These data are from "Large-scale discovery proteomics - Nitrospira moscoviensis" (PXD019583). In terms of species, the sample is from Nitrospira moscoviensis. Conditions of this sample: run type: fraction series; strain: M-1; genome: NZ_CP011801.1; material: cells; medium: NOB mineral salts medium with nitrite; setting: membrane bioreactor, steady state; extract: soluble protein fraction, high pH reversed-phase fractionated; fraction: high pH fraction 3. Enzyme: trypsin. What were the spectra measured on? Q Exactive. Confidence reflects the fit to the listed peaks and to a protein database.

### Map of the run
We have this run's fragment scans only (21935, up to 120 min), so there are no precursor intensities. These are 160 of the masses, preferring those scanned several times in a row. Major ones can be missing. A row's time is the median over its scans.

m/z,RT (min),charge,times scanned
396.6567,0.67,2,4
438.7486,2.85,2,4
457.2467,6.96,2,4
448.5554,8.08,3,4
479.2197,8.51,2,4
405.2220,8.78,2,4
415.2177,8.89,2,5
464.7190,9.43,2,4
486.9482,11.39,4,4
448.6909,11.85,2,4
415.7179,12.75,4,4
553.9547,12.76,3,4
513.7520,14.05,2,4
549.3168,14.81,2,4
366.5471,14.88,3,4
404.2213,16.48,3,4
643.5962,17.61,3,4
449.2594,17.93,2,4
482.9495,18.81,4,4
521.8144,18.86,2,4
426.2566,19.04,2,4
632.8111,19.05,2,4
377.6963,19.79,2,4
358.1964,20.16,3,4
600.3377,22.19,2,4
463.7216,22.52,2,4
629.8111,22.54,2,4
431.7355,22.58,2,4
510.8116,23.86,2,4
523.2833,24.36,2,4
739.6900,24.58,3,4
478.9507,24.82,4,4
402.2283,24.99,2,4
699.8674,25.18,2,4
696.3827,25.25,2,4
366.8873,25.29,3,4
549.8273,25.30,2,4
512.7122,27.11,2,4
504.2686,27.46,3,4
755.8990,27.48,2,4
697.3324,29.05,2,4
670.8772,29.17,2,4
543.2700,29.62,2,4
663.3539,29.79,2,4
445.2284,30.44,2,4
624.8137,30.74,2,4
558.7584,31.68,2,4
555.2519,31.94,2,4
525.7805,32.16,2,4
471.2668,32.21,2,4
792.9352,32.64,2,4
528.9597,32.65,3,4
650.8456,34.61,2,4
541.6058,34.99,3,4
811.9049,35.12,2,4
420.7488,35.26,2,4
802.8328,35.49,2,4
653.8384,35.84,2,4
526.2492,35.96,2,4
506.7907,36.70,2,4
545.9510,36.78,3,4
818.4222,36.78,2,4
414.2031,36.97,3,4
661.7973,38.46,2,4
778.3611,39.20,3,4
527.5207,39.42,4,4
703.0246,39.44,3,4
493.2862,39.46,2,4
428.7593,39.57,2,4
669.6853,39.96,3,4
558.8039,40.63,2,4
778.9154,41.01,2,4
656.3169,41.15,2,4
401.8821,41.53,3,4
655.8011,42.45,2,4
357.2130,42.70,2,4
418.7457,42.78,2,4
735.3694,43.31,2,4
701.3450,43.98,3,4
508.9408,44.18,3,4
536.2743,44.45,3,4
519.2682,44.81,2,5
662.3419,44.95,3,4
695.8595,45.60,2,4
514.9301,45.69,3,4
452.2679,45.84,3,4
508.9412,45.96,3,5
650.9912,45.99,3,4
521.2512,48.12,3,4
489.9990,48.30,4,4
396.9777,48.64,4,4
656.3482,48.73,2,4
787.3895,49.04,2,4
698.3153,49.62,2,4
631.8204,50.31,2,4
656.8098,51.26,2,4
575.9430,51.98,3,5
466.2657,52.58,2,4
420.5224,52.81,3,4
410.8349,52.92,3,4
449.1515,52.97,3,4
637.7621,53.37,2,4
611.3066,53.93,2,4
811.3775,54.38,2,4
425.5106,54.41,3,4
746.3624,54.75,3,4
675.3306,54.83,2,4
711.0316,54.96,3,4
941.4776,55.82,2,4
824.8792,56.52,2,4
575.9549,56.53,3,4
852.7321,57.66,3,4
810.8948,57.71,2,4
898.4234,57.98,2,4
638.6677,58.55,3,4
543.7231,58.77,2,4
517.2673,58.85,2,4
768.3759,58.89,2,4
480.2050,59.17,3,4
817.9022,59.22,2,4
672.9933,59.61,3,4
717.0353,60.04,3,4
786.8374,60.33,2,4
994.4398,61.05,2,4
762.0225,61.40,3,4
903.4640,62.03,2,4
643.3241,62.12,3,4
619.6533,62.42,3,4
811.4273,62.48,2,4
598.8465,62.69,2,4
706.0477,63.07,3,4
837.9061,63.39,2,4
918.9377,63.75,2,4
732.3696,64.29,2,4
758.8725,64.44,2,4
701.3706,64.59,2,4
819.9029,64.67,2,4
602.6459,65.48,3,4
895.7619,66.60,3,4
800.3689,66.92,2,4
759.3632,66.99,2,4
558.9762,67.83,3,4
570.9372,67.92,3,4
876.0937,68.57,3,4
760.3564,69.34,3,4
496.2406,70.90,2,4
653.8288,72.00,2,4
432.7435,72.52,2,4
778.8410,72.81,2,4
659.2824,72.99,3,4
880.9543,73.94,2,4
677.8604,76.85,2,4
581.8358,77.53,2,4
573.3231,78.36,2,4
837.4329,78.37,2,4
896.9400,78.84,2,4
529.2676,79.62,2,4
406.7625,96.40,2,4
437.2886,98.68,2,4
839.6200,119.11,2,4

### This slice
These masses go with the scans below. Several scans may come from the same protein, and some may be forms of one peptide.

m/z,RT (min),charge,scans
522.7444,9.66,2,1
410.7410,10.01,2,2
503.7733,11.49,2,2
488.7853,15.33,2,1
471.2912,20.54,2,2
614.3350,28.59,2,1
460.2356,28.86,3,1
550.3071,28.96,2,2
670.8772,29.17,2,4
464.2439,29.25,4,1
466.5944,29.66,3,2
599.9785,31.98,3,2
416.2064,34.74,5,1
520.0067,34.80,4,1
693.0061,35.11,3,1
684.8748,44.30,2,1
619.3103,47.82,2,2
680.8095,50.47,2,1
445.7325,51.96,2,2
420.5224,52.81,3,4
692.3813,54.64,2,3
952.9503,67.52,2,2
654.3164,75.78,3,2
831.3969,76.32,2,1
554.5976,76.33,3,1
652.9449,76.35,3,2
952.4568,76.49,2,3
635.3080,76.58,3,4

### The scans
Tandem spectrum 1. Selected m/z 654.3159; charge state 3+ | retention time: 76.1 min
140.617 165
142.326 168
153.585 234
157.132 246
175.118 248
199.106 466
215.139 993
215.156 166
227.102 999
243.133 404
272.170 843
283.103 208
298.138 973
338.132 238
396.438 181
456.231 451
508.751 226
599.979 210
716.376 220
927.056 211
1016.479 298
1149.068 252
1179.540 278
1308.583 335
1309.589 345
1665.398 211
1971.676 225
Putative IDs: {"IEPEAIEYGENFISH[Carbamidomethyl]R": "toss-up, 40%", "other": "toss-up, 60%"}
Source protein: Putative Nitrite oxidoreductase, alpha subunit (NITMOv2_4538, A0A0K2GJY5), if the peptide is right
Matched peaks: y1 (175.118); a2 (215.139); b2 (243.133); internal PEA (298.138); y3 (456.231); y8 2+ (508.751); y5 (716.376); y8 (1016.479); y9 (1179.540); y10 (1308.583); y10 isotope (1309.589)

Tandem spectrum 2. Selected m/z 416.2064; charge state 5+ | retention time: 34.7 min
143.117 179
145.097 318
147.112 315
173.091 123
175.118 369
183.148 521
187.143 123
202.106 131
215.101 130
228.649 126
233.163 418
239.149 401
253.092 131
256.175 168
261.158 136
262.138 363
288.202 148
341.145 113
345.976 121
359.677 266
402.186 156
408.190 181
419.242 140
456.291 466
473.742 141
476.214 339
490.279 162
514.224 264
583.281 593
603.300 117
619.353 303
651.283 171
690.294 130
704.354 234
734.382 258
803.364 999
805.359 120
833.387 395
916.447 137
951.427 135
Putative IDs: {"VRPDDYGIPITAQHHDDK": "near certain, 99%"}
Source protein: Putative Nitrite oxidoreductase, alpha subunit (NITMOv2_4538, A0A0K2GJY5)
Matched peaks: internal TA-CO (145.097); y1 (147.112); internal TA (173.091); b2-NH3 (239.149); internal HD (253.092); b2 (256.175); y2 (262.138); b7 2+ (402.186); y8 2+ (476.214); y4 (514.224); b5 (583.281); y5 (651.283); b7 (803.364); b8 (916.447); y8 (951.427)

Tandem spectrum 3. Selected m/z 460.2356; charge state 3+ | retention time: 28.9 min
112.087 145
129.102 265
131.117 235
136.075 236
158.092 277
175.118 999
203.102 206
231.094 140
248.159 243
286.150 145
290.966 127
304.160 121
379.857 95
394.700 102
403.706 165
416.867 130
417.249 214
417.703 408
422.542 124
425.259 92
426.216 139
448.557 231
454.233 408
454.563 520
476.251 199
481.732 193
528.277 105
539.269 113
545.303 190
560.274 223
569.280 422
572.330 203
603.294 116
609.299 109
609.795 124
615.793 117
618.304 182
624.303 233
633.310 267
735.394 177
Putative IDs: {"IQSLKPEQIER + a calcium ion in place of two protons (+37.947 Da) (site open)": "very likely, 90%"}
Source protein: Putative Nitrite oxidoreductase, alpha subunit (NITMOv2_4538, A0A0K2GJY5)
Matched peaks: imm R-NH3 (112.087); y1-NH3 (158.092); y1 (175.118); y2-H2O (286.150); y2 (304.160); y9 3+ (379.857); b7 2+ (417.703); y10 3+ (422.542); prec-H2O 3+ (454.233); prec-NH3 3+ (454.563); b8 2+ (481.732); y4-NH3 (528.277); y4 (545.303); y9-H2O 2+ (560.274); y9 2+ (569.280); y10-H2O 2+ (624.303); y10 2+ (633.310)

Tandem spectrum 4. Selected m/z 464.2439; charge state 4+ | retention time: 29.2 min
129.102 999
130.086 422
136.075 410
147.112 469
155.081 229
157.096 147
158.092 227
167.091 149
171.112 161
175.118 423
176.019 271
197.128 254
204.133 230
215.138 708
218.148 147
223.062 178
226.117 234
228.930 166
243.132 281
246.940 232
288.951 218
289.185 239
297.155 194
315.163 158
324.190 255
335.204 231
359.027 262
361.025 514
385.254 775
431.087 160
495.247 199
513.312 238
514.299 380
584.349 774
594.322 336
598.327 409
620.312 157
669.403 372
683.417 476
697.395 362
Putative IDs: {"[Carbamidomethyl]-TPGVGEHQLHINPQAAK": "long shot, 30%", "other": "likely, 70%"}
Source protein: Putative Nitrite oxidoreductase, alpha subunit (NITMOv2_4538, A0A0K2GJY5), if the peptide is right
Matched peaks: y1-H2O (129.102); y1-NH3 (130.086); y1 (147.112); y2 (218.148); y3 (289.185); y5 (514.299)

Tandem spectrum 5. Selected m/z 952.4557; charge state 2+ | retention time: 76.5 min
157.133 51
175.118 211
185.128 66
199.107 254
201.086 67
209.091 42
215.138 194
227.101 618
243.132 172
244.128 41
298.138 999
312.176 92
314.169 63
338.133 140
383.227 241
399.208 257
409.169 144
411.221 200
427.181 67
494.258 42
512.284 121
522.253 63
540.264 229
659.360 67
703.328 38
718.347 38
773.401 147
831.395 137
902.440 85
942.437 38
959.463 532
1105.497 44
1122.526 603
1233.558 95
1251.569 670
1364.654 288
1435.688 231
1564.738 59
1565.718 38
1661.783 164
Putative IDs: {"IEPEAIEYGENFISHR": "near certain, 99%"}
Source protein: Putative Nitrite oxidoreductase, alpha subunit (NITMOv2_4538, A0A0K2GJY5)
Matched peaks: internal AI-CO (157.133); y1 (175.118); internal AI (185.128); internal EP-CO (199.107); internal EA (201.086); internal EP-H2O (209.091); a2 (215.138); internal EP (227.101); b2 (243.132); internal PEA (298.138); y2 (312.176); internal EAI (314.169); y3 (399.208); internal PEAI (411.221); internal EPEA (427.181); b5-H2O (522.253); b5 (540.264); y5 (659.360); internal PEAIEY (703.328); y12 2+ (718.347); y6 (773.401); y14 2+ (831.395); y7 (902.440); y8-NH3 (942.437); y8 (959.463); y9-NH3 (1105.497); y9 (1122.526); y10-H2O (1233.558); y10 (1251.569); y11 (1364.654); y12 (1435.688); y13 (1564.738); y14 (1661.783)

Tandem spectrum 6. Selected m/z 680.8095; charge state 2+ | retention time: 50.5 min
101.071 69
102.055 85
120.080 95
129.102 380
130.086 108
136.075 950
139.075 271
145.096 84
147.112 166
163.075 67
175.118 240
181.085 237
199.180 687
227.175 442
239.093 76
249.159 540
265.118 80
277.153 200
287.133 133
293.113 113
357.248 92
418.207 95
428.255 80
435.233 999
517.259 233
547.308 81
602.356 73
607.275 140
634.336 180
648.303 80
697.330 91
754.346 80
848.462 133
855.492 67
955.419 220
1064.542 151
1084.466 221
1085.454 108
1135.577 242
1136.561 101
Putative IDs: {"IYESNFGDPYR": "near certain, 99%"}
Source protein: Putative Nitrite oxidoreductase, alpha subunit (NITMOv2_4538, A0A0K2GJY5)
Matched peaks: imm E (102.055); imm F (120.080); imm Y (136.075); y1 (175.118); a2 (249.159); internal YE-CO (265.118); b2 (277.153); internal YE (293.113); y3-NH3 (418.207); y3 (435.233); b5 (607.275); y8 (955.419); y9 (1084.466)

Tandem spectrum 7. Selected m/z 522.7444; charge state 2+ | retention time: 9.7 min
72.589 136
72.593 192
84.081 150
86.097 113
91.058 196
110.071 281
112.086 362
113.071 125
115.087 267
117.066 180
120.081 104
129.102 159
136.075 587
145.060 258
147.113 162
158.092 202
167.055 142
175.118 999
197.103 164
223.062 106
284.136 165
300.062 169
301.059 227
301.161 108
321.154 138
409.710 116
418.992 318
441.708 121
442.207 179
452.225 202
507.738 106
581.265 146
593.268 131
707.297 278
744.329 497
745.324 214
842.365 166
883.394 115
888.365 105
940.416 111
Putative IDs: {"SGRYENYR": "near certain, 99%"}
Source protein: Putative Nitrite oxidoreductase, alpha subunit (NITMOv2_4538, A0A0K2GJY5)
Matched peaks: imm R-NH3 (112.086); a2 (117.066); imm Y (136.075); b2 (145.060); y1-NH3 (158.092); y1 (175.118); b3-NH3 (284.136); b3 (301.161); y2-NH3 (321.154); y6-H2O 2+ (441.708); y6-NH3 2+ (442.207); y3 (452.225); y4 (581.265); b5 (593.268); y5 (744.329); y6-NH3 (883.394); y7-NH3 (940.416)

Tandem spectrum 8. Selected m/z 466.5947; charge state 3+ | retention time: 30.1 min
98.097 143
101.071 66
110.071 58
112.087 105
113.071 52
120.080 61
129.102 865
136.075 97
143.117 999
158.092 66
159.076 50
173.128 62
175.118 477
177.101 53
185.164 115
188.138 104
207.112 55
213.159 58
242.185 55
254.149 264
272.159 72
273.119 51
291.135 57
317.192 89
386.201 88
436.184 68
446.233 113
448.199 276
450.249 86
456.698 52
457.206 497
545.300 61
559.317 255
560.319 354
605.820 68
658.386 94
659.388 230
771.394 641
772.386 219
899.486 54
Putative IDs: {"[Carbamidomethyl]-IQSLKPEQIER": "likely, 70%", "other": "long shot, 30%"}
Source protein: Putative Nitrite oxidoreductase, alpha subunit (NITMOv2_4538, A0A0K2GJY5), if the peptide is right
Matched peaks: imm Q (101.071); imm R-NH3 (112.087); a1 (143.117); y1-NH3 (158.092); y1 (175.118); b3 (386.201); y7 2+ (450.249); y4 (545.300); y10-NH3 2+ (605.820); y6 (771.394); y7 (899.486)

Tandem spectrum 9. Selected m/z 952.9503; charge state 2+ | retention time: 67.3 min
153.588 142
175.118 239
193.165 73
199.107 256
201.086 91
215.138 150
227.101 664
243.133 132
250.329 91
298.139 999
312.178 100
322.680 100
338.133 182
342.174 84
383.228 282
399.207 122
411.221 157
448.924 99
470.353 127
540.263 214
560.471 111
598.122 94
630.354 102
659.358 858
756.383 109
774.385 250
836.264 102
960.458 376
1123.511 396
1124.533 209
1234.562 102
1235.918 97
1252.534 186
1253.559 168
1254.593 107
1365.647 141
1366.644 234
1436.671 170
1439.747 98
Relative to scan 5, this peptide measures about 0.99 Da heavier. Shared peaks include scan 5's b2, b5, y1, y2, y3 and y5. Shifted by that mass: that scan's y6 to 774.385, y8 to 960.458, y9 to 1123.511, y11 to 1365.647, y12 to 1436.671.
Putative IDs: {"IEPEAIEYGEN[Deamidated]FISHR": "near certain, 99%"}
Source protein: Putative Nitrite oxidoreductase, alpha subunit (NITMOv2_4538, A0A0K2GJY5)
Matched peaks: y1 (175.118); internal EP-CO (199.107); internal EA (201.086); a2 (215.138); internal EP (227.101); b2 (243.133); internal PEA (298.139); y2 (312.178); y3 (399.207); internal PEAI (411.221); b5 (540.263); y5 (659.358); y6 (774.385); y8 (960.458); y9 (1123.511); y11 (1365.647); y11 isotope (1366.644); y12 (1436.671)

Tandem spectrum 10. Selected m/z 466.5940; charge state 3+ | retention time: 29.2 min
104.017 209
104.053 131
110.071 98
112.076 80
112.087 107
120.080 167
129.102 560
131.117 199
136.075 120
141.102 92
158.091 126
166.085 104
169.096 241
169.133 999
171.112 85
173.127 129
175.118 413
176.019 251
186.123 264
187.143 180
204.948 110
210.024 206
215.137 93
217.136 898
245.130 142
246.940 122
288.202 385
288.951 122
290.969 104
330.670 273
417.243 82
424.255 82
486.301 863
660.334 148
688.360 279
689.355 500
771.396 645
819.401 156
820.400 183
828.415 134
Putative IDs: {"[Carbamidomethyl]-IQSLKPEQIER": "long shot, 35%", "IQSLK[Carbamidomethyl]PEQIER": "long shot, 5%", "other": "toss-up, 60%"}
Too few site-determining ions to place the modification firmly.
Source protein: Putative Nitrite oxidoreductase, alpha subunit (NITMOv2_4538, A0A0K2GJY5), if the peptide is right
Matched peaks (top candidate): imm R-NH3 (112.087); y1-NH3 (158.091); b1 (171.112); y1 (175.118); y3 (417.243); y6 (771.396)

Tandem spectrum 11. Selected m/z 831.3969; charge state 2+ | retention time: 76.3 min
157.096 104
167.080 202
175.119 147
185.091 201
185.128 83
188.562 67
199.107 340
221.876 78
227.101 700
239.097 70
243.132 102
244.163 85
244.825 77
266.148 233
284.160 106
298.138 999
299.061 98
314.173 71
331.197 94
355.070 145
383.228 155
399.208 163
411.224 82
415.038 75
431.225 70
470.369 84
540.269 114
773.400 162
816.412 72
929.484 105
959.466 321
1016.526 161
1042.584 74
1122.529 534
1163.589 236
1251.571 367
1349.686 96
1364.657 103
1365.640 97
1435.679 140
Against scan 5, the neutral mass is about 242.12 Da lighter. Recurring here: scan 5's y1, y3, y6, y8, y9, y10, y11 and y12. Shifted by that mass: that scan's b5 to 298.138 (b3 here).
Putative IDs: {"PEAIEYGENFISHR": "near certain, 99%"}
Source protein: Putative Nitrite oxidoreductase, alpha subunit (NITMOv2_4538, A0A0K2GJY5)
Matched peaks: y1 (175.119); internal AI (185.128); a2 (199.107); b2 (227.101); internal IE (243.132); b3 (298.138); internal EAI (314.173); a4 (383.228); y3 (399.208); b4 (411.224); b5 (540.269); y6 (773.400); y8 (959.466); y9 (1122.529); y10 (1251.571); y11 (1364.657); y12 (1435.679)

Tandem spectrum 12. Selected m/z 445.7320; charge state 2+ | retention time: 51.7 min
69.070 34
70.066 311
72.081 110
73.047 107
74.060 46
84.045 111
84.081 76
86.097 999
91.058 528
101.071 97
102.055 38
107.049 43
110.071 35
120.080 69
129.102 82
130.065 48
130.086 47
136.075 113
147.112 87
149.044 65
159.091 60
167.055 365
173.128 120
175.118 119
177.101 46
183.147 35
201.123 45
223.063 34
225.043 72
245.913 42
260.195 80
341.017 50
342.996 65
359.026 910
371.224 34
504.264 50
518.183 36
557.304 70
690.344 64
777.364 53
Putative IDs: {"LSWDEIK": "near certain, 99%"}
Source protein: Putative Nitrite oxidoreductase, alpha subunit (NITMOv2_4538, A0A0K2GJY5)
Matched peaks: imm E-H2O (84.045); imm K-NH3 (84.081); imm L/I (86.097); imm E (102.055); y1-H2O (129.102); y1-NH3 (130.086); y1 (147.112); imm W (159.091); a2 (173.128); b2 (201.123); y2 (260.195); y3-H2O (371.224); y4 (504.264); internal SWDE (518.183); y5 (690.344); y6 (777.364)

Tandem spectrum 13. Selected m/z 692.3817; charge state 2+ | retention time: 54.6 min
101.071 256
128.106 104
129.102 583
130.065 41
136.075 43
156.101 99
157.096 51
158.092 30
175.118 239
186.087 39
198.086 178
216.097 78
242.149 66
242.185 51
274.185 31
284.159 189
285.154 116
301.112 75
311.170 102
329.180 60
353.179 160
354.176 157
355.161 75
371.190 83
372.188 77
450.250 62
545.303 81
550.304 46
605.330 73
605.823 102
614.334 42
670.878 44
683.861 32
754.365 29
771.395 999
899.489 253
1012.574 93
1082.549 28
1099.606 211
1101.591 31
Putative IDs: {"[Carbamyl]-IQSLKPEQIER": "very likely, 90%"}
Source protein: Putative Nitrite oxidoreductase, alpha subunit (NITMOv2_4538, A0A0K2GJY5)
Matched peaks: imm Q (101.071); a1 (129.102); b1 (157.096); y1-NH3 (158.092); y1 (175.118); internal QS-H2O (198.086); internal QS (216.097); internal QI (242.149); internal LK (242.185); b2 (285.154); internal QSL-H2O (311.170); internal QSL (329.180); internal EQI-H2O (353.179); b3-H2O (354.176); b3-NH3 (355.161); internal EQI (371.190); b3 (372.188); y7 2+ (450.250); y4 (545.303); y9 2+ (550.304); b10 2+ (605.330); y10-NH3 2+ (605.823); y10 2+ (614.334); prec-NH3 2+ (683.861); y6-NH3 (754.365); y6 (771.395); y7 (899.489); y8 (1012.574); y9 (1099.606)

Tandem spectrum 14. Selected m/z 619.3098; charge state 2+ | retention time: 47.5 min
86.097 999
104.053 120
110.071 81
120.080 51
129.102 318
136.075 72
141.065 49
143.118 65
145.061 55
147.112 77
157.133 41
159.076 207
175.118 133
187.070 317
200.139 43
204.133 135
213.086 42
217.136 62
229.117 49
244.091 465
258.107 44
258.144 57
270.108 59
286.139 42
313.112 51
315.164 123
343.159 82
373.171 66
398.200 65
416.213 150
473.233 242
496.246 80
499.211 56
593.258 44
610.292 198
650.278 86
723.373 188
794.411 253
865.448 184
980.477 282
Putative IDs: {"SGIDAALNGTYR": "near certain, 99%"}
Source protein: Putative Nitrite oxidoreductase, alpha subunit (NITMOv2_4538, A0A0K2GJY5)
Matched peaks: imm L/I (86.097); imm Y (136.075); internal GT-H2O (141.065); b2 (145.061); internal GT (159.076); y1 (175.118); internal DA (187.070); internal ID (229.117); internal DAA (258.107); b3 (258.144); internal GID (286.139); b4 (373.171); y4 (496.246); y5-NH3 (593.258); y5 (610.292); y6 (723.373); y7 (794.411); y8 (865.448); y9 (980.477)

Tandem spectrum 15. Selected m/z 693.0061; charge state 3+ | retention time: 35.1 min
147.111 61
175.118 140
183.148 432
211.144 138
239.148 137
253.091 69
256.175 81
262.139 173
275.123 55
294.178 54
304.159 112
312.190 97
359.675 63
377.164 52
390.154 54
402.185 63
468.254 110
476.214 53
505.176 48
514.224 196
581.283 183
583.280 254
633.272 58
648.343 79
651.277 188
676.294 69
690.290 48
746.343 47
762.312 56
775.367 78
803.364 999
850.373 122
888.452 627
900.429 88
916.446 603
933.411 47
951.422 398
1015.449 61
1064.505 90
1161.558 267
The same neutral mass as scan 2, in a different charge state and at about the same time. Shared peaks include scan 2's b7 2+, b8, y1, y2, y4, y5, y8 and y8 2+.
Putative IDs: {"VRPDDYGIPITAQHHDDK": "near certain, 99%"}
Source protein: Putative Nitrite oxidoreductase, alpha subunit (NITMOv2_4538, A0A0K2GJY5)
Matched peaks: y1 (147.111); internal IP-CO (183.148); internal IP (211.144); b2-NH3 (239.148); internal HD (253.091); b2 (256.175); y2 (262.139); internal HH (275.123); internal PIT-H2O (294.178); internal PIT (312.190); y3 (377.164); b7 2+ (402.185); b4 (468.254); y8 2+ (476.214); internal HHDD (505.176); y4 (514.224); y10 2+ (581.283); b5 (583.280); y5-H2O (633.272); internal PITAQH (648.343); y5 (651.277); b6 (746.343); y6-NH3 (762.312); a7 (775.367); b7 (803.364); y7 (850.373); a8 (888.452); b8 (916.446); y8-H2O (933.411); y8 (951.422); y9 (1064.505); y10 (1161.558)

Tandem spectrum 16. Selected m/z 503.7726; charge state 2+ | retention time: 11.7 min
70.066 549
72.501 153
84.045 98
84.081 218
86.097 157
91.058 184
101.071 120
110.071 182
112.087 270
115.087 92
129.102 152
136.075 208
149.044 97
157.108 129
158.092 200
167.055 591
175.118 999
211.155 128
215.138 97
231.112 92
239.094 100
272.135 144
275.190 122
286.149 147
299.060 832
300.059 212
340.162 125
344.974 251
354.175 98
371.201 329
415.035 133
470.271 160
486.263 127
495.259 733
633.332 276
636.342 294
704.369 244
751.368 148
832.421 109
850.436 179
Putative IDs: {"RVDVYAQR": "near certain, 99%"}
Source protein: Putative Nitrite oxidoreductase, alpha subunit (NITMOv2_4538, A0A0K2GJY5)
Matched peaks: imm Q-NH3 (84.045); imm Q (101.071); imm R-NH3 (112.087); imm Y (136.075); y1-H2O (157.108); y1-NH3 (158.092); y1 (175.118); y2-NH3 (286.149); b3-NH3 (354.175); b3 (371.201); b4 (470.271); prec-NH3 2+ (495.259); b5 (633.332); y5 (636.342); b6 (704.369); y6 (751.368); b7 (832.421); y7 (850.436)

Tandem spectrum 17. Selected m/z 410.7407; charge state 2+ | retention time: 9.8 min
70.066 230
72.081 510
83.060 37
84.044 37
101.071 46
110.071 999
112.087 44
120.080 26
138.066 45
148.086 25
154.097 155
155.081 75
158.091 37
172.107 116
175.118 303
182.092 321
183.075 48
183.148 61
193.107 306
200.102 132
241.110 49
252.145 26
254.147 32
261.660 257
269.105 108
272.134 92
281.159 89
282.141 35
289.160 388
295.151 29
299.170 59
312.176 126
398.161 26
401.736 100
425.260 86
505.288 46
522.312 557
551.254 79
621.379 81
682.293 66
Putative IDs: {"QAVPLHR": "near certain, 99%"}
Source protein: Putative Nitrite oxidoreductase, alpha subunit (NITMOv2_4538, A0A0K2GJY5)
Matched peaks: imm P (70.066); imm V (72.081); imm Q-NH3 (84.044); a1 (101.071); imm H (110.071); imm R-NH3 (112.087); y1-NH3 (158.091); a2 (172.107); y1 (175.118); b2-H2O (182.092); b2-NH3 (183.075); b2 (200.102); y4 2+ (261.660); b3-H2O (281.159); b3-NH3 (282.141); y2-NH3 (295.151); b3 (299.170); y2 (312.176); prec-H2O 2+ (401.736); y3 (425.260); y4-NH3 (505.288); y4 (522.312); y5 (621.379)

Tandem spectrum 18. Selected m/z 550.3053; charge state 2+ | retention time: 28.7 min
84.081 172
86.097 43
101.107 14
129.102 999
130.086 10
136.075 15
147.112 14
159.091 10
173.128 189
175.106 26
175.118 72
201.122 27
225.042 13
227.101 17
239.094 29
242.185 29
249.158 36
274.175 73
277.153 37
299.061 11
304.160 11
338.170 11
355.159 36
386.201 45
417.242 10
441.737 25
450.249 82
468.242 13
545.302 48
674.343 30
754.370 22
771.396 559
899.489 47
Compared with scan 3, this peptide measures about 279.09 Da lighter. The peaks in common include that scan's y1, y2 and y4.
Putative IDs: {"SLKPEQIER": "near certain, 99%"}
Source protein: Putative Nitrite oxidoreductase, alpha subunit (NITMOv2_4538, A0A0K2GJY5)
Matched peaks: imm K-NH3 (84.081); imm L/I (86.097); imm K (101.107); a2 (173.128); y1 (175.118); b2 (201.122); internal PE (227.101); internal LK (242.185); y2 (304.160); internal PEQ (355.159); y6 2+ (386.201); y3 (417.242); y7-NH3 2+ (441.737); y7 2+ (450.249); internal PEQI (468.242); y4 (545.302); y5 (674.343); y6-NH3 (754.370); y6 (771.396); y7 (899.489)

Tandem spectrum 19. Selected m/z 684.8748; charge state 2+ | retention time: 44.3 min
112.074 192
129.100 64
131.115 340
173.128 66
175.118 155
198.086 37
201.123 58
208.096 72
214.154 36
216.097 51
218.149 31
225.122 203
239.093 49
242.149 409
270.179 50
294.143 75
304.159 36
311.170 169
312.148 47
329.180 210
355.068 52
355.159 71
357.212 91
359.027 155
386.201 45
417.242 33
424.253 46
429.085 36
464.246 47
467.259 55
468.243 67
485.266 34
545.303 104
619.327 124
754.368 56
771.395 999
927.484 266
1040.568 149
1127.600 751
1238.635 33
Compared with scan 3, this peptide measures about 9.95 Da lighter. Recurring here: scan 3's y1, y2 and y4.
Putative IDs: {"IQSLK[Formyl]PEQIER": "very likely, 90%"}
Source protein: Putative Nitrite oxidoreductase, alpha subunit (NITMOv2_4538, A0A0K2GJY5)
Matched peaks: internal SL-CO (173.128); y1 (175.118); internal QS-H2O (198.086); internal SL (201.123); a2 (214.154); internal QS (216.097); b2-NH3 (225.122); b2 (242.149); internal LK[Formyl] (270.179); y2 (304.159); b3-H2O (311.170); b3 (329.180); internal PEQ (355.159); internal SLK[Formyl] (357.212); y6 2+ (386.201); y3 (417.242); b4-H2O (424.253); y7 2+ (464.246); b8-NH3 2+ (468.243); internal QSLK[Formyl] (485.266); y4 (545.303); y10-H2O 2+ (619.327); y6-NH3 (754.368); y6 (771.395); y7 (927.484); y8 (1040.568); y9 (1127.600); y10-NH3 (1238.635)

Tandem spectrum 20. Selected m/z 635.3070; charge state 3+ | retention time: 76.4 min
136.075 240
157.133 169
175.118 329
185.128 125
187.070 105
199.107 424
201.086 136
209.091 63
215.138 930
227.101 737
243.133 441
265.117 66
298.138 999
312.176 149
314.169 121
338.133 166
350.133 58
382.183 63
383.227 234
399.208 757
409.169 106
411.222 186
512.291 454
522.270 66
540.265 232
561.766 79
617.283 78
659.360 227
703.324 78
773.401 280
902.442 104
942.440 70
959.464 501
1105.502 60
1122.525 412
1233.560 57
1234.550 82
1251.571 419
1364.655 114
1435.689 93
The same neutral mass as scan 5, at another charge and at about the same time. Shared peaks include that scan's y5, y6, y7, y8, y9, y10, y11 and y12.
Putative IDs: {"IEPEAIEYGENFISHR": "near certain, 99%"}
Source protein: Putative Nitrite oxidoreductase, alpha subunit (NITMOv2_4538, A0A0K2GJY5)
Matched peaks: imm Y (136.075); internal AI-CO (157.133); y1 (175.118); internal AI (185.128); internal GE (187.070); internal EP-CO (199.107); internal EA (201.086); internal EP-H2O (209.091); a2 (215.138); internal EP (227.101); b2 (243.133); internal PEA (298.138); y2 (312.176); internal EAI (314.169); internal EYG (350.133); y3-NH3 (382.183); y3 (399.208); internal PEAI (411.222); y4 (512.291); b5 (540.265); y9 2+ (561.766); y10-H2O 2+ (617.283); y5 (659.360); internal PEAIEY (703.324); y6 (773.401); y7 (902.442); y8-NH3 (942.440); y8 (959.464); y9-NH3 (1105.502); y9 (1122.525); y10-H2O (1233.560); y10-NH3 (1234.550); y10 (1251.571); y11 (1364.655); y12 (1435.689)

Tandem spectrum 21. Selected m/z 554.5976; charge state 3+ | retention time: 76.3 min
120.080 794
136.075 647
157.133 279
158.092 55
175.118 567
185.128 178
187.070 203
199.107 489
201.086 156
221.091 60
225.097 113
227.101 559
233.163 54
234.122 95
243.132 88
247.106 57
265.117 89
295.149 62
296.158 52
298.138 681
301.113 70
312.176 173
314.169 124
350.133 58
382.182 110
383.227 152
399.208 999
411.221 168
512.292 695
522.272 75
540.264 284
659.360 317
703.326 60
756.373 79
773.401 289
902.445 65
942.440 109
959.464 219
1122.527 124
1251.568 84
Same neutral mass as scan 11, in a different charge state and at about the same time. Shared peaks include that scan's b4, b5, y1, y3, y6, y8, y9 and y10.
Putative IDs: {"PEAIEYGENFISHR": "near certain, 99%"}
Source protein: Putative Nitrite oxidoreductase, alpha subunit (NITMOv2_4538, A0A0K2GJY5)
Matched peaks: imm F (120.080); imm Y (136.075); internal AI-CO (157.133); y1-NH3 (158.092); y1 (175.118); internal AI (185.128); internal GE (187.070); a2 (199.107); internal EA (201.086); internal YG (221.091); internal SH (225.097); b2 (227.101); internal IE (243.132); y2-NH3 (295.149); internal EAI-H2O (296.158); b3 (298.138); internal GEN (301.113); y2 (312.176); internal EAI (314.169); internal EYG (350.133); y3-NH3 (382.182); a4 (383.227); y3 (399.208); b4 (411.221); y4 (512.292); b5 (540.264); y5 (659.360); b6 (703.326); y6-NH3 (756.373); y6 (773.401); y7 (902.445); y8-NH3 (942.440); y8 (959.464); y9 (1122.527); y10 (1251.568)

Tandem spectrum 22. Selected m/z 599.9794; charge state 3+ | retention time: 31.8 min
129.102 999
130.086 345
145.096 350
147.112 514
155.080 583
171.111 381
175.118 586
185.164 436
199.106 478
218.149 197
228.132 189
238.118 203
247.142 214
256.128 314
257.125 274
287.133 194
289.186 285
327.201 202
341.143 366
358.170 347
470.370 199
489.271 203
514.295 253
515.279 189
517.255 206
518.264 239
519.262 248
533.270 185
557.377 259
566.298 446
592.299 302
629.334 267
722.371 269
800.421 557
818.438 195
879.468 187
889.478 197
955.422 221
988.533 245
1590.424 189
Putative IDs: {"TPGVGEHQLHIN[Deamidated]PQAAK": "toss-up, 60%", "TPGVGEHQLHINPQ[Deamidated]AAK": "long shot, 25%"}
Too few site-determining ions to place the modification firmly.
Source protein: Putative Nitrite oxidoreductase, alpha subunit (NITMOv2_4538, A0A0K2GJY5)
Matched peaks (top candidate): y1-H2O (129.102); y1-NH3 (130.086); y3 2+ (145.096); y1 (147.112); a2 (171.111); b2 (199.106); y2 (218.149); a3 (228.132); b3-H2O (238.118); b3 (256.128); y3 (289.186); internal N[Deamidated]PQ (341.143); y5 (514.295); y16 3+ (566.298); y13 2+ (722.371); y15 2+ (800.421); y8 (879.468)

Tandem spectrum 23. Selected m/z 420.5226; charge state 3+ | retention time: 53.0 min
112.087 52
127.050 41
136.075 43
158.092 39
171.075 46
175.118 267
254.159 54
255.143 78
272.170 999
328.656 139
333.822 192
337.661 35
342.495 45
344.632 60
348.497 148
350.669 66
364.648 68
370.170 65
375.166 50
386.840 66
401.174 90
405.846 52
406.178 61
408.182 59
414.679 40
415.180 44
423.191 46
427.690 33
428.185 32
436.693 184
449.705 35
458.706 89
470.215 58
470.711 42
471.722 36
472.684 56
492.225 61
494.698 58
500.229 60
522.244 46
Putative IDs: {"TDTLQYLDPR and a calcium ion in place of two protons (+37.947 Da), position not fixed by the fragments": "very likely, 90%"}
Source protein: Putative Nitrite oxidoreductase, alpha subunit (NITMOv2_4538, A0A0K2GJY5)
Matched peaks: imm R-NH3 (112.087); imm Y (136.075); y1-NH3 (158.092); y1 (175.118); y2-H2O (254.159); y2-NH3 (255.143); y2 (272.170); y8 3+ (348.497); y9 3+ (386.840); y6-H2O 2+ (406.178); y6 2+ (415.180); y7 2+ (471.722); y8 2+ (522.244)

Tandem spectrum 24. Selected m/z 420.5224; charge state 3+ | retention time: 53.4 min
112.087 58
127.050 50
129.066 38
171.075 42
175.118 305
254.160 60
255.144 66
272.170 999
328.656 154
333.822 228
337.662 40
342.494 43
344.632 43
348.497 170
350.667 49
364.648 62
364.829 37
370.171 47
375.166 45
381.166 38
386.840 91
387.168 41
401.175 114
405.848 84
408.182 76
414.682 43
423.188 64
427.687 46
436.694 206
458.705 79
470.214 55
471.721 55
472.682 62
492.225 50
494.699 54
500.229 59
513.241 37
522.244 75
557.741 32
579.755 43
Same precursor as scan 23 and at about the same time. Recurring here: scan 23's y1, y2, y7 2+, y8 2+, y8 3+ and y9 3+.
Putative IDs: {"TDTLQYLDPR, carrying a calcium ion in place of two protons (+37.947 Da) at an undetermined site": "very likely, 90%"}
Source protein: Putative Nitrite oxidoreductase, alpha subunit (NITMOv2_4538, A0A0K2GJY5)
Matched peaks: imm R-NH3 (112.087); y1 (175.118); y2-H2O (254.160); y2-NH3 (255.144); y2 (272.170); y8 3+ (348.497); y9 3+ (386.840); y7 2+ (471.721); y8-H2O 2+ (513.241); y8 2+ (522.244); y9 2+ (579.755)

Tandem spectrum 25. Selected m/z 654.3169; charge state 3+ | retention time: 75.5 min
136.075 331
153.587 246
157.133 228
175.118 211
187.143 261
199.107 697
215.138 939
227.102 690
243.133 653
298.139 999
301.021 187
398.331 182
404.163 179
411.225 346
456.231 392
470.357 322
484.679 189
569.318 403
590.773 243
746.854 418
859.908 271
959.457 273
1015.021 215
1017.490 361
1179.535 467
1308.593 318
Against scan 20, this peptide measures about 57.03 Da heavier. The peaks in common include that scan's b2 and y1. Moved by the same mass: that scan's y3 to 456.231, y4 to 569.318, y7 to 959.457, y9 to 1179.535, y10 to 1308.593.
Putative IDs: {"IEPEAIEYGENFISH[Carbamidomethyl]R": "likely, 75%", "other": "long shot, 25%"}
Source protein: Putative Nitrite oxidoreductase, alpha subunit (NITMOv2_4538, A0A0K2GJY5), if the peptide is right
Matched peaks: imm Y (136.075); y1 (175.118); internal EP-CO (199.107); a2 (215.138); internal EP (227.102); b2 (243.133); internal PEA (298.139); internal PEAI (411.225); y3 (456.231); y4 (569.318); y12 2+ (746.854); y14 2+ (859.908); y7 (959.457); y9 (1179.535); y10 (1308.593)

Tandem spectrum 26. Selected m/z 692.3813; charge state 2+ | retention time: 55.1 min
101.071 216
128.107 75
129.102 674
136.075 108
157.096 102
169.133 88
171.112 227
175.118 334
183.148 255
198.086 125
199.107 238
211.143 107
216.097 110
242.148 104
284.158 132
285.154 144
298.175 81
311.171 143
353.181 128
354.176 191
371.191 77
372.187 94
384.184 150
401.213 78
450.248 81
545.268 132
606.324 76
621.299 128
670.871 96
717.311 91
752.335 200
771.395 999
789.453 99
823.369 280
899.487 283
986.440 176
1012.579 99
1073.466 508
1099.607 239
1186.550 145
Same precursor as scan 13 and at about the same time. Recurring here: scan 13's b2, b3, y1, y6, y7, y7 2+, y8 and y9.
Putative IDs: {"[Carbamyl]-IQSLKPEQIER": "very likely, 85%", "other": "long shot, 15%"}
Source protein: Putative Nitrite oxidoreductase, alpha subunit (NITMOv2_4538, A0A0K2GJY5)
Matched peaks: imm Q (101.071); a1 (129.102); b1 (157.096); y1 (175.118); internal QS-H2O (198.086); internal QS (216.097); internal QI (242.148); b2 (285.154); internal EQI-H2O (353.181); b3-H2O (354.176); internal EQI (371.191); b3 (372.187); y7 2+ (450.248); y6 (771.395); y7 (899.487); y8 (1012.579); y9 (1099.607)

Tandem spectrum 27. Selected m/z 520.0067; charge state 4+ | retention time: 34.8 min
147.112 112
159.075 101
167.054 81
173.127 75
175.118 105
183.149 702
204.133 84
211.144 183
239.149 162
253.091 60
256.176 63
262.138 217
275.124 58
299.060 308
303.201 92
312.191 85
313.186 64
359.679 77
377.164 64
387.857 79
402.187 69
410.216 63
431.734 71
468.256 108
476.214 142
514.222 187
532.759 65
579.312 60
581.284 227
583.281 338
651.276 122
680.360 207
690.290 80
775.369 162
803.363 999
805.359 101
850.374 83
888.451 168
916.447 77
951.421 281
Same neutral mass as scan 15, in a different charge state and at about the same time. Shared peaks include that scan's y2, y3, y4, y5, y7, y8, y8 2+ and y10 2+.
Putative IDs: {"VRPDDYGIPITAQHHDDK": "near certain, 99%"}
Source protein: Putative Nitrite oxidoreductase, alpha subunit (NITMOv2_4538, A0A0K2GJY5)
Matched peaks: y1 (147.112); internal IP-CO (183.149); internal IP (211.144); b2-NH3 (239.149); internal HD (253.091); b2 (256.176); y2 (262.138); internal HH (275.124); internal PIT (312.191); y3 (377.164); y10 3+ (387.857); b7 2+ (402.187); b4 (468.256); y8 2+ (476.214); y4 (514.222); y9 2+ (532.759); y10 2+ (581.284); b5 (583.281); y5 (651.276); a7 (775.369); b7 (803.363); y7 (850.374); a8 (888.451); b8 (916.447); y8 (951.421)

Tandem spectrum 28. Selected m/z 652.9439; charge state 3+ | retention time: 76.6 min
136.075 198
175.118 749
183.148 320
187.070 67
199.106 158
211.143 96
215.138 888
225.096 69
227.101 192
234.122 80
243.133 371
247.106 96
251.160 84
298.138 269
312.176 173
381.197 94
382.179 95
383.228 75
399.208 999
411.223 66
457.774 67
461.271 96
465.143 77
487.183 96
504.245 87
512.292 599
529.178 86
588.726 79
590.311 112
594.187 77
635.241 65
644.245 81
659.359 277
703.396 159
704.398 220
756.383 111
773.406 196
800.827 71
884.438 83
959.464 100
Against scan 20, the neutral mass is about 52.91 Da heavier. Shared peaks include scan 20's b2, y1, y2, y3, y4, y5, y6 and y8.
Putative IDs: {"IEPEAIEYGENFISHR + an iron(III) ion in place of three protons (+52.911 Da) (site open)": "very likely, 90%"}
Source protein: Putative Nitrite oxidoreductase, alpha subunit (NITMOv2_4538, A0A0K2GJY5)
Matched peaks: imm Y (136.075); y1 (175.118); internal GE (187.070); internal EP-CO (199.106); a2 (215.138); internal SH (225.096); internal EP (227.101); b2 (243.133); y2 (312.176); y3-H2O (381.197); y3-NH3 (382.179); y3 (399.208); internal ENFI (504.245); y4 (512.292); y5 (659.359); y6 (773.406); y7-H2O (884.438); y8 (959.464)

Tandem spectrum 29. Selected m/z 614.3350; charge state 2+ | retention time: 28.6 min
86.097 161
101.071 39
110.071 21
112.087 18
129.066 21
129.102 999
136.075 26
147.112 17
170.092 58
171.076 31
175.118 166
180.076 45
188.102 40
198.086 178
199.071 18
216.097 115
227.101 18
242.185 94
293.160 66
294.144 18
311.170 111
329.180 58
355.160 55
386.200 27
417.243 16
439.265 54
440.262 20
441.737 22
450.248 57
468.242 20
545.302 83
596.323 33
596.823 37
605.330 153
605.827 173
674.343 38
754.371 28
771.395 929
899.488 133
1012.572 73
Against scan 18, the neutral mass is about 128.06 Da heavier. Shared peaks include scan 18's y1, y3, y4, y5, y6, y6 2+, y7 and y7 2+. Shifted by that mass: that scan's b2 to 329.180 (b3 here).
Putative IDs: {"QSLKPEQIER": "near certain, 99%"}
Source protein: Putative Nitrite oxidoreductase, alpha subunit (NITMOv2_4538, A0A0K2GJY5)
Matched peaks: imm L/I (86.097); a1 (101.071); imm R-NH3 (112.087); y1 (175.118); a2 (188.102); b2-H2O (198.086); b2-NH3 (199.071); b2 (216.097); internal PE (227.101); internal LK (242.185); b3-H2O (311.170); b3 (329.180); internal PEQ (355.160); y6 2+ (386.200); y3 (417.243); b4-H2O (439.265); y7-NH3 2+ (441.737); y7 2+ (450.248); internal PEQI (468.242); y4 (545.302); prec-H2O 2+ (605.330); prec-NH3 2+ (605.827); y5 (674.343); y6-NH3 (754.371); y6 (771.395); y7 (899.488); y8 (1012.572)

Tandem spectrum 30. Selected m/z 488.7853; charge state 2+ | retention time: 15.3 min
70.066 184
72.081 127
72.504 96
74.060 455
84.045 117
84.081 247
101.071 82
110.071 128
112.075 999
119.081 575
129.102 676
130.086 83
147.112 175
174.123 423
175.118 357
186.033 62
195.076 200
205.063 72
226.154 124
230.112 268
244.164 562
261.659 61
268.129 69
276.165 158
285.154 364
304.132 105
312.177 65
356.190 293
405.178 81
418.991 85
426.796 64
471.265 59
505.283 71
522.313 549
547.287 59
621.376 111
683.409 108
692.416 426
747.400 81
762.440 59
Compared with scan 17, the neutral mass is about 156.09 Da heavier. Shared peaks include that scan's y1, y2, y4, y4 2+ and y5. Moved by the same mass: that scan's b2 to 356.190 (b3 here).
Putative IDs: {"K[Formyl]QAVPLHR": "likely, 75%", "other": "long shot, 25%"}
Source protein: Putative Nitrite oxidoreductase, alpha subunit (NITMOv2_4538, A0A0K2GJY5), if the peptide is right
Matched peaks: imm P (70.066); imm V (72.081); imm Q-NH3 (84.045); imm Q (101.071); imm H (110.071); a1 (129.102); y1 (175.118); y4 2+ (261.659); b2-NH3 (268.129); b2 (285.154); y2 (312.177); b3 (356.190); y4-NH3 (505.283); y4 (522.313); y5 (621.376); y6 (692.416)

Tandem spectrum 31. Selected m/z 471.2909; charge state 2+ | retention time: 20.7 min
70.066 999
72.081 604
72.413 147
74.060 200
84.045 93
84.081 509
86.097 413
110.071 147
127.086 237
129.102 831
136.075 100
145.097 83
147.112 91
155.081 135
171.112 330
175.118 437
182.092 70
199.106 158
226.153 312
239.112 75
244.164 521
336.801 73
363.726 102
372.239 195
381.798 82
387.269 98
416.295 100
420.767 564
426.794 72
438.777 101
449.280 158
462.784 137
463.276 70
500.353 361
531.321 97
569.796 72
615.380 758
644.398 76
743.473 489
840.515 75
Putative IDs: {"TPKDLIVR": "near certain, 99%"}
Source protein: Putative Nitrite oxidoreductase, alpha subunit (NITMOv2_4538, A0A0K2GJY5)
Matched peaks: imm P (70.066); imm V (72.081); a1 (74.060); imm K-NH3 (84.081); imm L/I (86.097); a2 (171.112); y1 (175.118); b2 (199.106); internal PK (226.153); y6-NH3 2+ (363.726); y6 2+ (372.239); y3 (387.269); y7 2+ (420.767); y4 (500.353); y5 (615.380); y6 (743.473)

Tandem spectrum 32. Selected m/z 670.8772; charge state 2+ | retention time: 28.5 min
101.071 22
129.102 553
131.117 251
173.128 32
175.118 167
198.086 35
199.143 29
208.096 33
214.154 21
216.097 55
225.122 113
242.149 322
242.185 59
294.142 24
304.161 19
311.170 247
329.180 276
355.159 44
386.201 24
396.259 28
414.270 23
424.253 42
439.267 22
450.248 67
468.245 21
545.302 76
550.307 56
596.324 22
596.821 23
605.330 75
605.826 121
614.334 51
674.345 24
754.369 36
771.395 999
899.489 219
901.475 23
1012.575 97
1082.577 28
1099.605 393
Against scan 19, the neutral mass is about 28.00 Da lighter. The peaks in common include scan 19's b2, b3, y1, y2, y4, y6 and y6 2+. Shifted by that mass, divided by the ion's charge: scan 19's y7 to 899.489, y7 2+ to 450.248, y8 to 1012.575, y9 to 1099.605.
Putative IDs: {"IQSLKPEQIER": "near certain, 99%"}
Source protein: Putative Nitrite oxidoreductase, alpha subunit (NITMOv2_4538, A0A0K2GJY5)
Matched peaks: imm Q (101.071); y1 (175.118); internal QS-H2O (198.086); a2 (214.154); internal QS (216.097); b2-NH3 (225.122); b2 (242.149); internal LK (242.185); y2 (304.161); b3-H2O (311.170); b3 (329.180); internal PEQ (355.159); y6 2+ (386.201); b4-H2O (424.253); y7 2+ (450.248); internal PEQI (468.245); y4 (545.302); y9 2+ (550.307); y10-H2O 2+ (605.330); y10-NH3 2+ (605.826); y10 2+ (614.334); y5 (674.345); y6-NH3 (754.369); y6 (771.395); y7 (899.489); y8 (1012.575); y9-NH3 (1082.577); y9 (1099.605)

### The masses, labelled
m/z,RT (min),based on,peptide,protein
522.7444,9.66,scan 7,SGRYENYR,"Putative Nitrite oxidoreductase, alpha subunit (A0A0K2GJY5)"
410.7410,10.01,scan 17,QAVPLHR,"Putative Nitrite oxidoreductase, alpha subunit (A0A0K2GJY5)"
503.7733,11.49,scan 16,RVDVYAQR,"Putative Nitrite oxidoreductase, alpha subunit (A0A0K2GJY5)"
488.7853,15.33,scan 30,K[Formyl]QAVPLHR (uncertain),"Putative Nitrite oxidoreductase, alpha subunit (A0A0K2GJY5), if the peptide is right"
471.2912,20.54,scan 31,TPKDLIVR,"Putative Nitrite oxidoreductase, alpha subunit (A0A0K2GJY5)"
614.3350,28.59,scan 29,QSLKPEQIER,"Putative Nitrite oxidoreductase, alpha subunit (A0A0K2GJY5)"
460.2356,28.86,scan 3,"IQSLKPEQIER plus a calcium ion in place of two protons (+37.947 Da), site not determined","Putative Nitrite oxidoreductase, alpha subunit (A0A0K2GJY5)"
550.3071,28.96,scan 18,SLKPEQIER,"Putative Nitrite oxidoreductase, alpha subunit (A0A0K2GJY5)"
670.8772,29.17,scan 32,IQSLKPEQIER,"Putative Nitrite oxidoreductase, alpha subunit (A0A0K2GJY5)"
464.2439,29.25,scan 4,[Carbamidomethyl]-TPGVGEHQLHINPQAAK (only a guess),"Putative Nitrite oxidoreductase, alpha subunit (A0A0K2GJY5), if the peptide is right"
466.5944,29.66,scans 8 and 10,[Carbamidomethyl]-IQSLKPEQIER (uncertain),"Putative Nitrite oxidoreductase, alpha subunit (A0A0K2GJY5), if the peptide is right"
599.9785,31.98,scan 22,TPGVGEHQLHIN[Deamidated]PQAAK (site uncertain),"Putative Nitrite oxidoreductase, alpha subunit (A0A0K2GJY5)"
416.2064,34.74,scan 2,VRPDDYGIPITAQHHDDK,"Putative Nitrite oxidoreductase, alpha subunit (A0A0K2GJY5)"
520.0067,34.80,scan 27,VRPDDYGIPITAQHHDDK,"Putative Nitrite oxidoreductase, alpha subunit (A0A0K2GJY5)"
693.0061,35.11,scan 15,VRPDDYGIPITAQHHDDK,"Putative Nitrite oxidoreductase, alpha subunit (A0A0K2GJY5)"
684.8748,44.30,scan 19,IQSLK[Formyl]PEQIER,"Putative Nitrite oxidoreductase, alpha subunit (A0A0K2GJY5)"
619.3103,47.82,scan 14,SGIDAALNGTYR,"Putative Nitrite oxidoreductase, alpha subunit (A0A0K2GJY5)"
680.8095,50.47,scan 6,IYESNFGDPYR,"Putative Nitrite oxidoreductase, alpha subunit (A0A0K2GJY5)"
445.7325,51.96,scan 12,LSWDEIK,"Putative Nitrite oxidoreductase, alpha subunit (A0A0K2GJY5)"
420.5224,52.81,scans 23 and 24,TDTLQYLDPR + a calcium ion in place of two protons (+37.947 Da) (site open),"Putative Nitrite oxidoreductase, alpha subunit (A0A0K2GJY5)"
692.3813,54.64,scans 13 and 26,[Carbamyl]-IQSLKPEQIER,"Putative Nitrite oxidoreductase, alpha subunit (A0A0K2GJY5)"
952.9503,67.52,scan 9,IEPEAIEYGEN[Deamidated]FISHR,"Putative Nitrite oxidoreductase, alpha subunit (A0A0K2GJY5)"
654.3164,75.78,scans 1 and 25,IEPEAIEYGENFISH[Carbamidomethyl]R (uncertain),"Putative Nitrite oxidoreductase, alpha subunit (A0A0K2GJY5), if the peptide is right"
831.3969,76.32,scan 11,PEAIEYGENFISHR,"Putative Nitrite oxidoreductase, alpha subunit (A0A0K2GJY5)"
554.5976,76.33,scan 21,PEAIEYGENFISHR,"Putative Nitrite oxidoreductase, alpha subunit (A0A0K2GJY5)"
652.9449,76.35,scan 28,IEPEAIEYGENFISHR with an iron(III) ion in place of three protons (+52.911 Da) (unlocalised),"Putative Nitrite oxidoreductase, alpha subunit (A0A0K2GJY5)"
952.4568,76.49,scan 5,IEPEAIEYGENFISHR,"Putative Nitrite oxidoreductase, alpha subunit (A0A0K2GJY5)"
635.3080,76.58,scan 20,IEPEAIEYGENFISHR,"Putative Nitrite oxidoreductase, alpha subunit (A0A0K2GJY5)"

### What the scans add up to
- Scans 2, 3, 5, 6, 7, 9, 11, 12, 13, 14, 15, 16, 17, 18, 19, 20, 21, 22, 23, 24, 26, 27, 28, 29, 31 and 32: 15 peptides of Putative Nitrite oxidoreductase, alpha subunit (NITMOv2_4538, A0A0K2GJY5). These scans cover residues 390-399, 418-428, 441-447, 457-468, 504-511, 765-772, 821-844, 864-881, 888-894, 930-940 and 945-961 of its 1145 residues. Scans 1, 4, 8, 10, 25 and 30 may belong here too.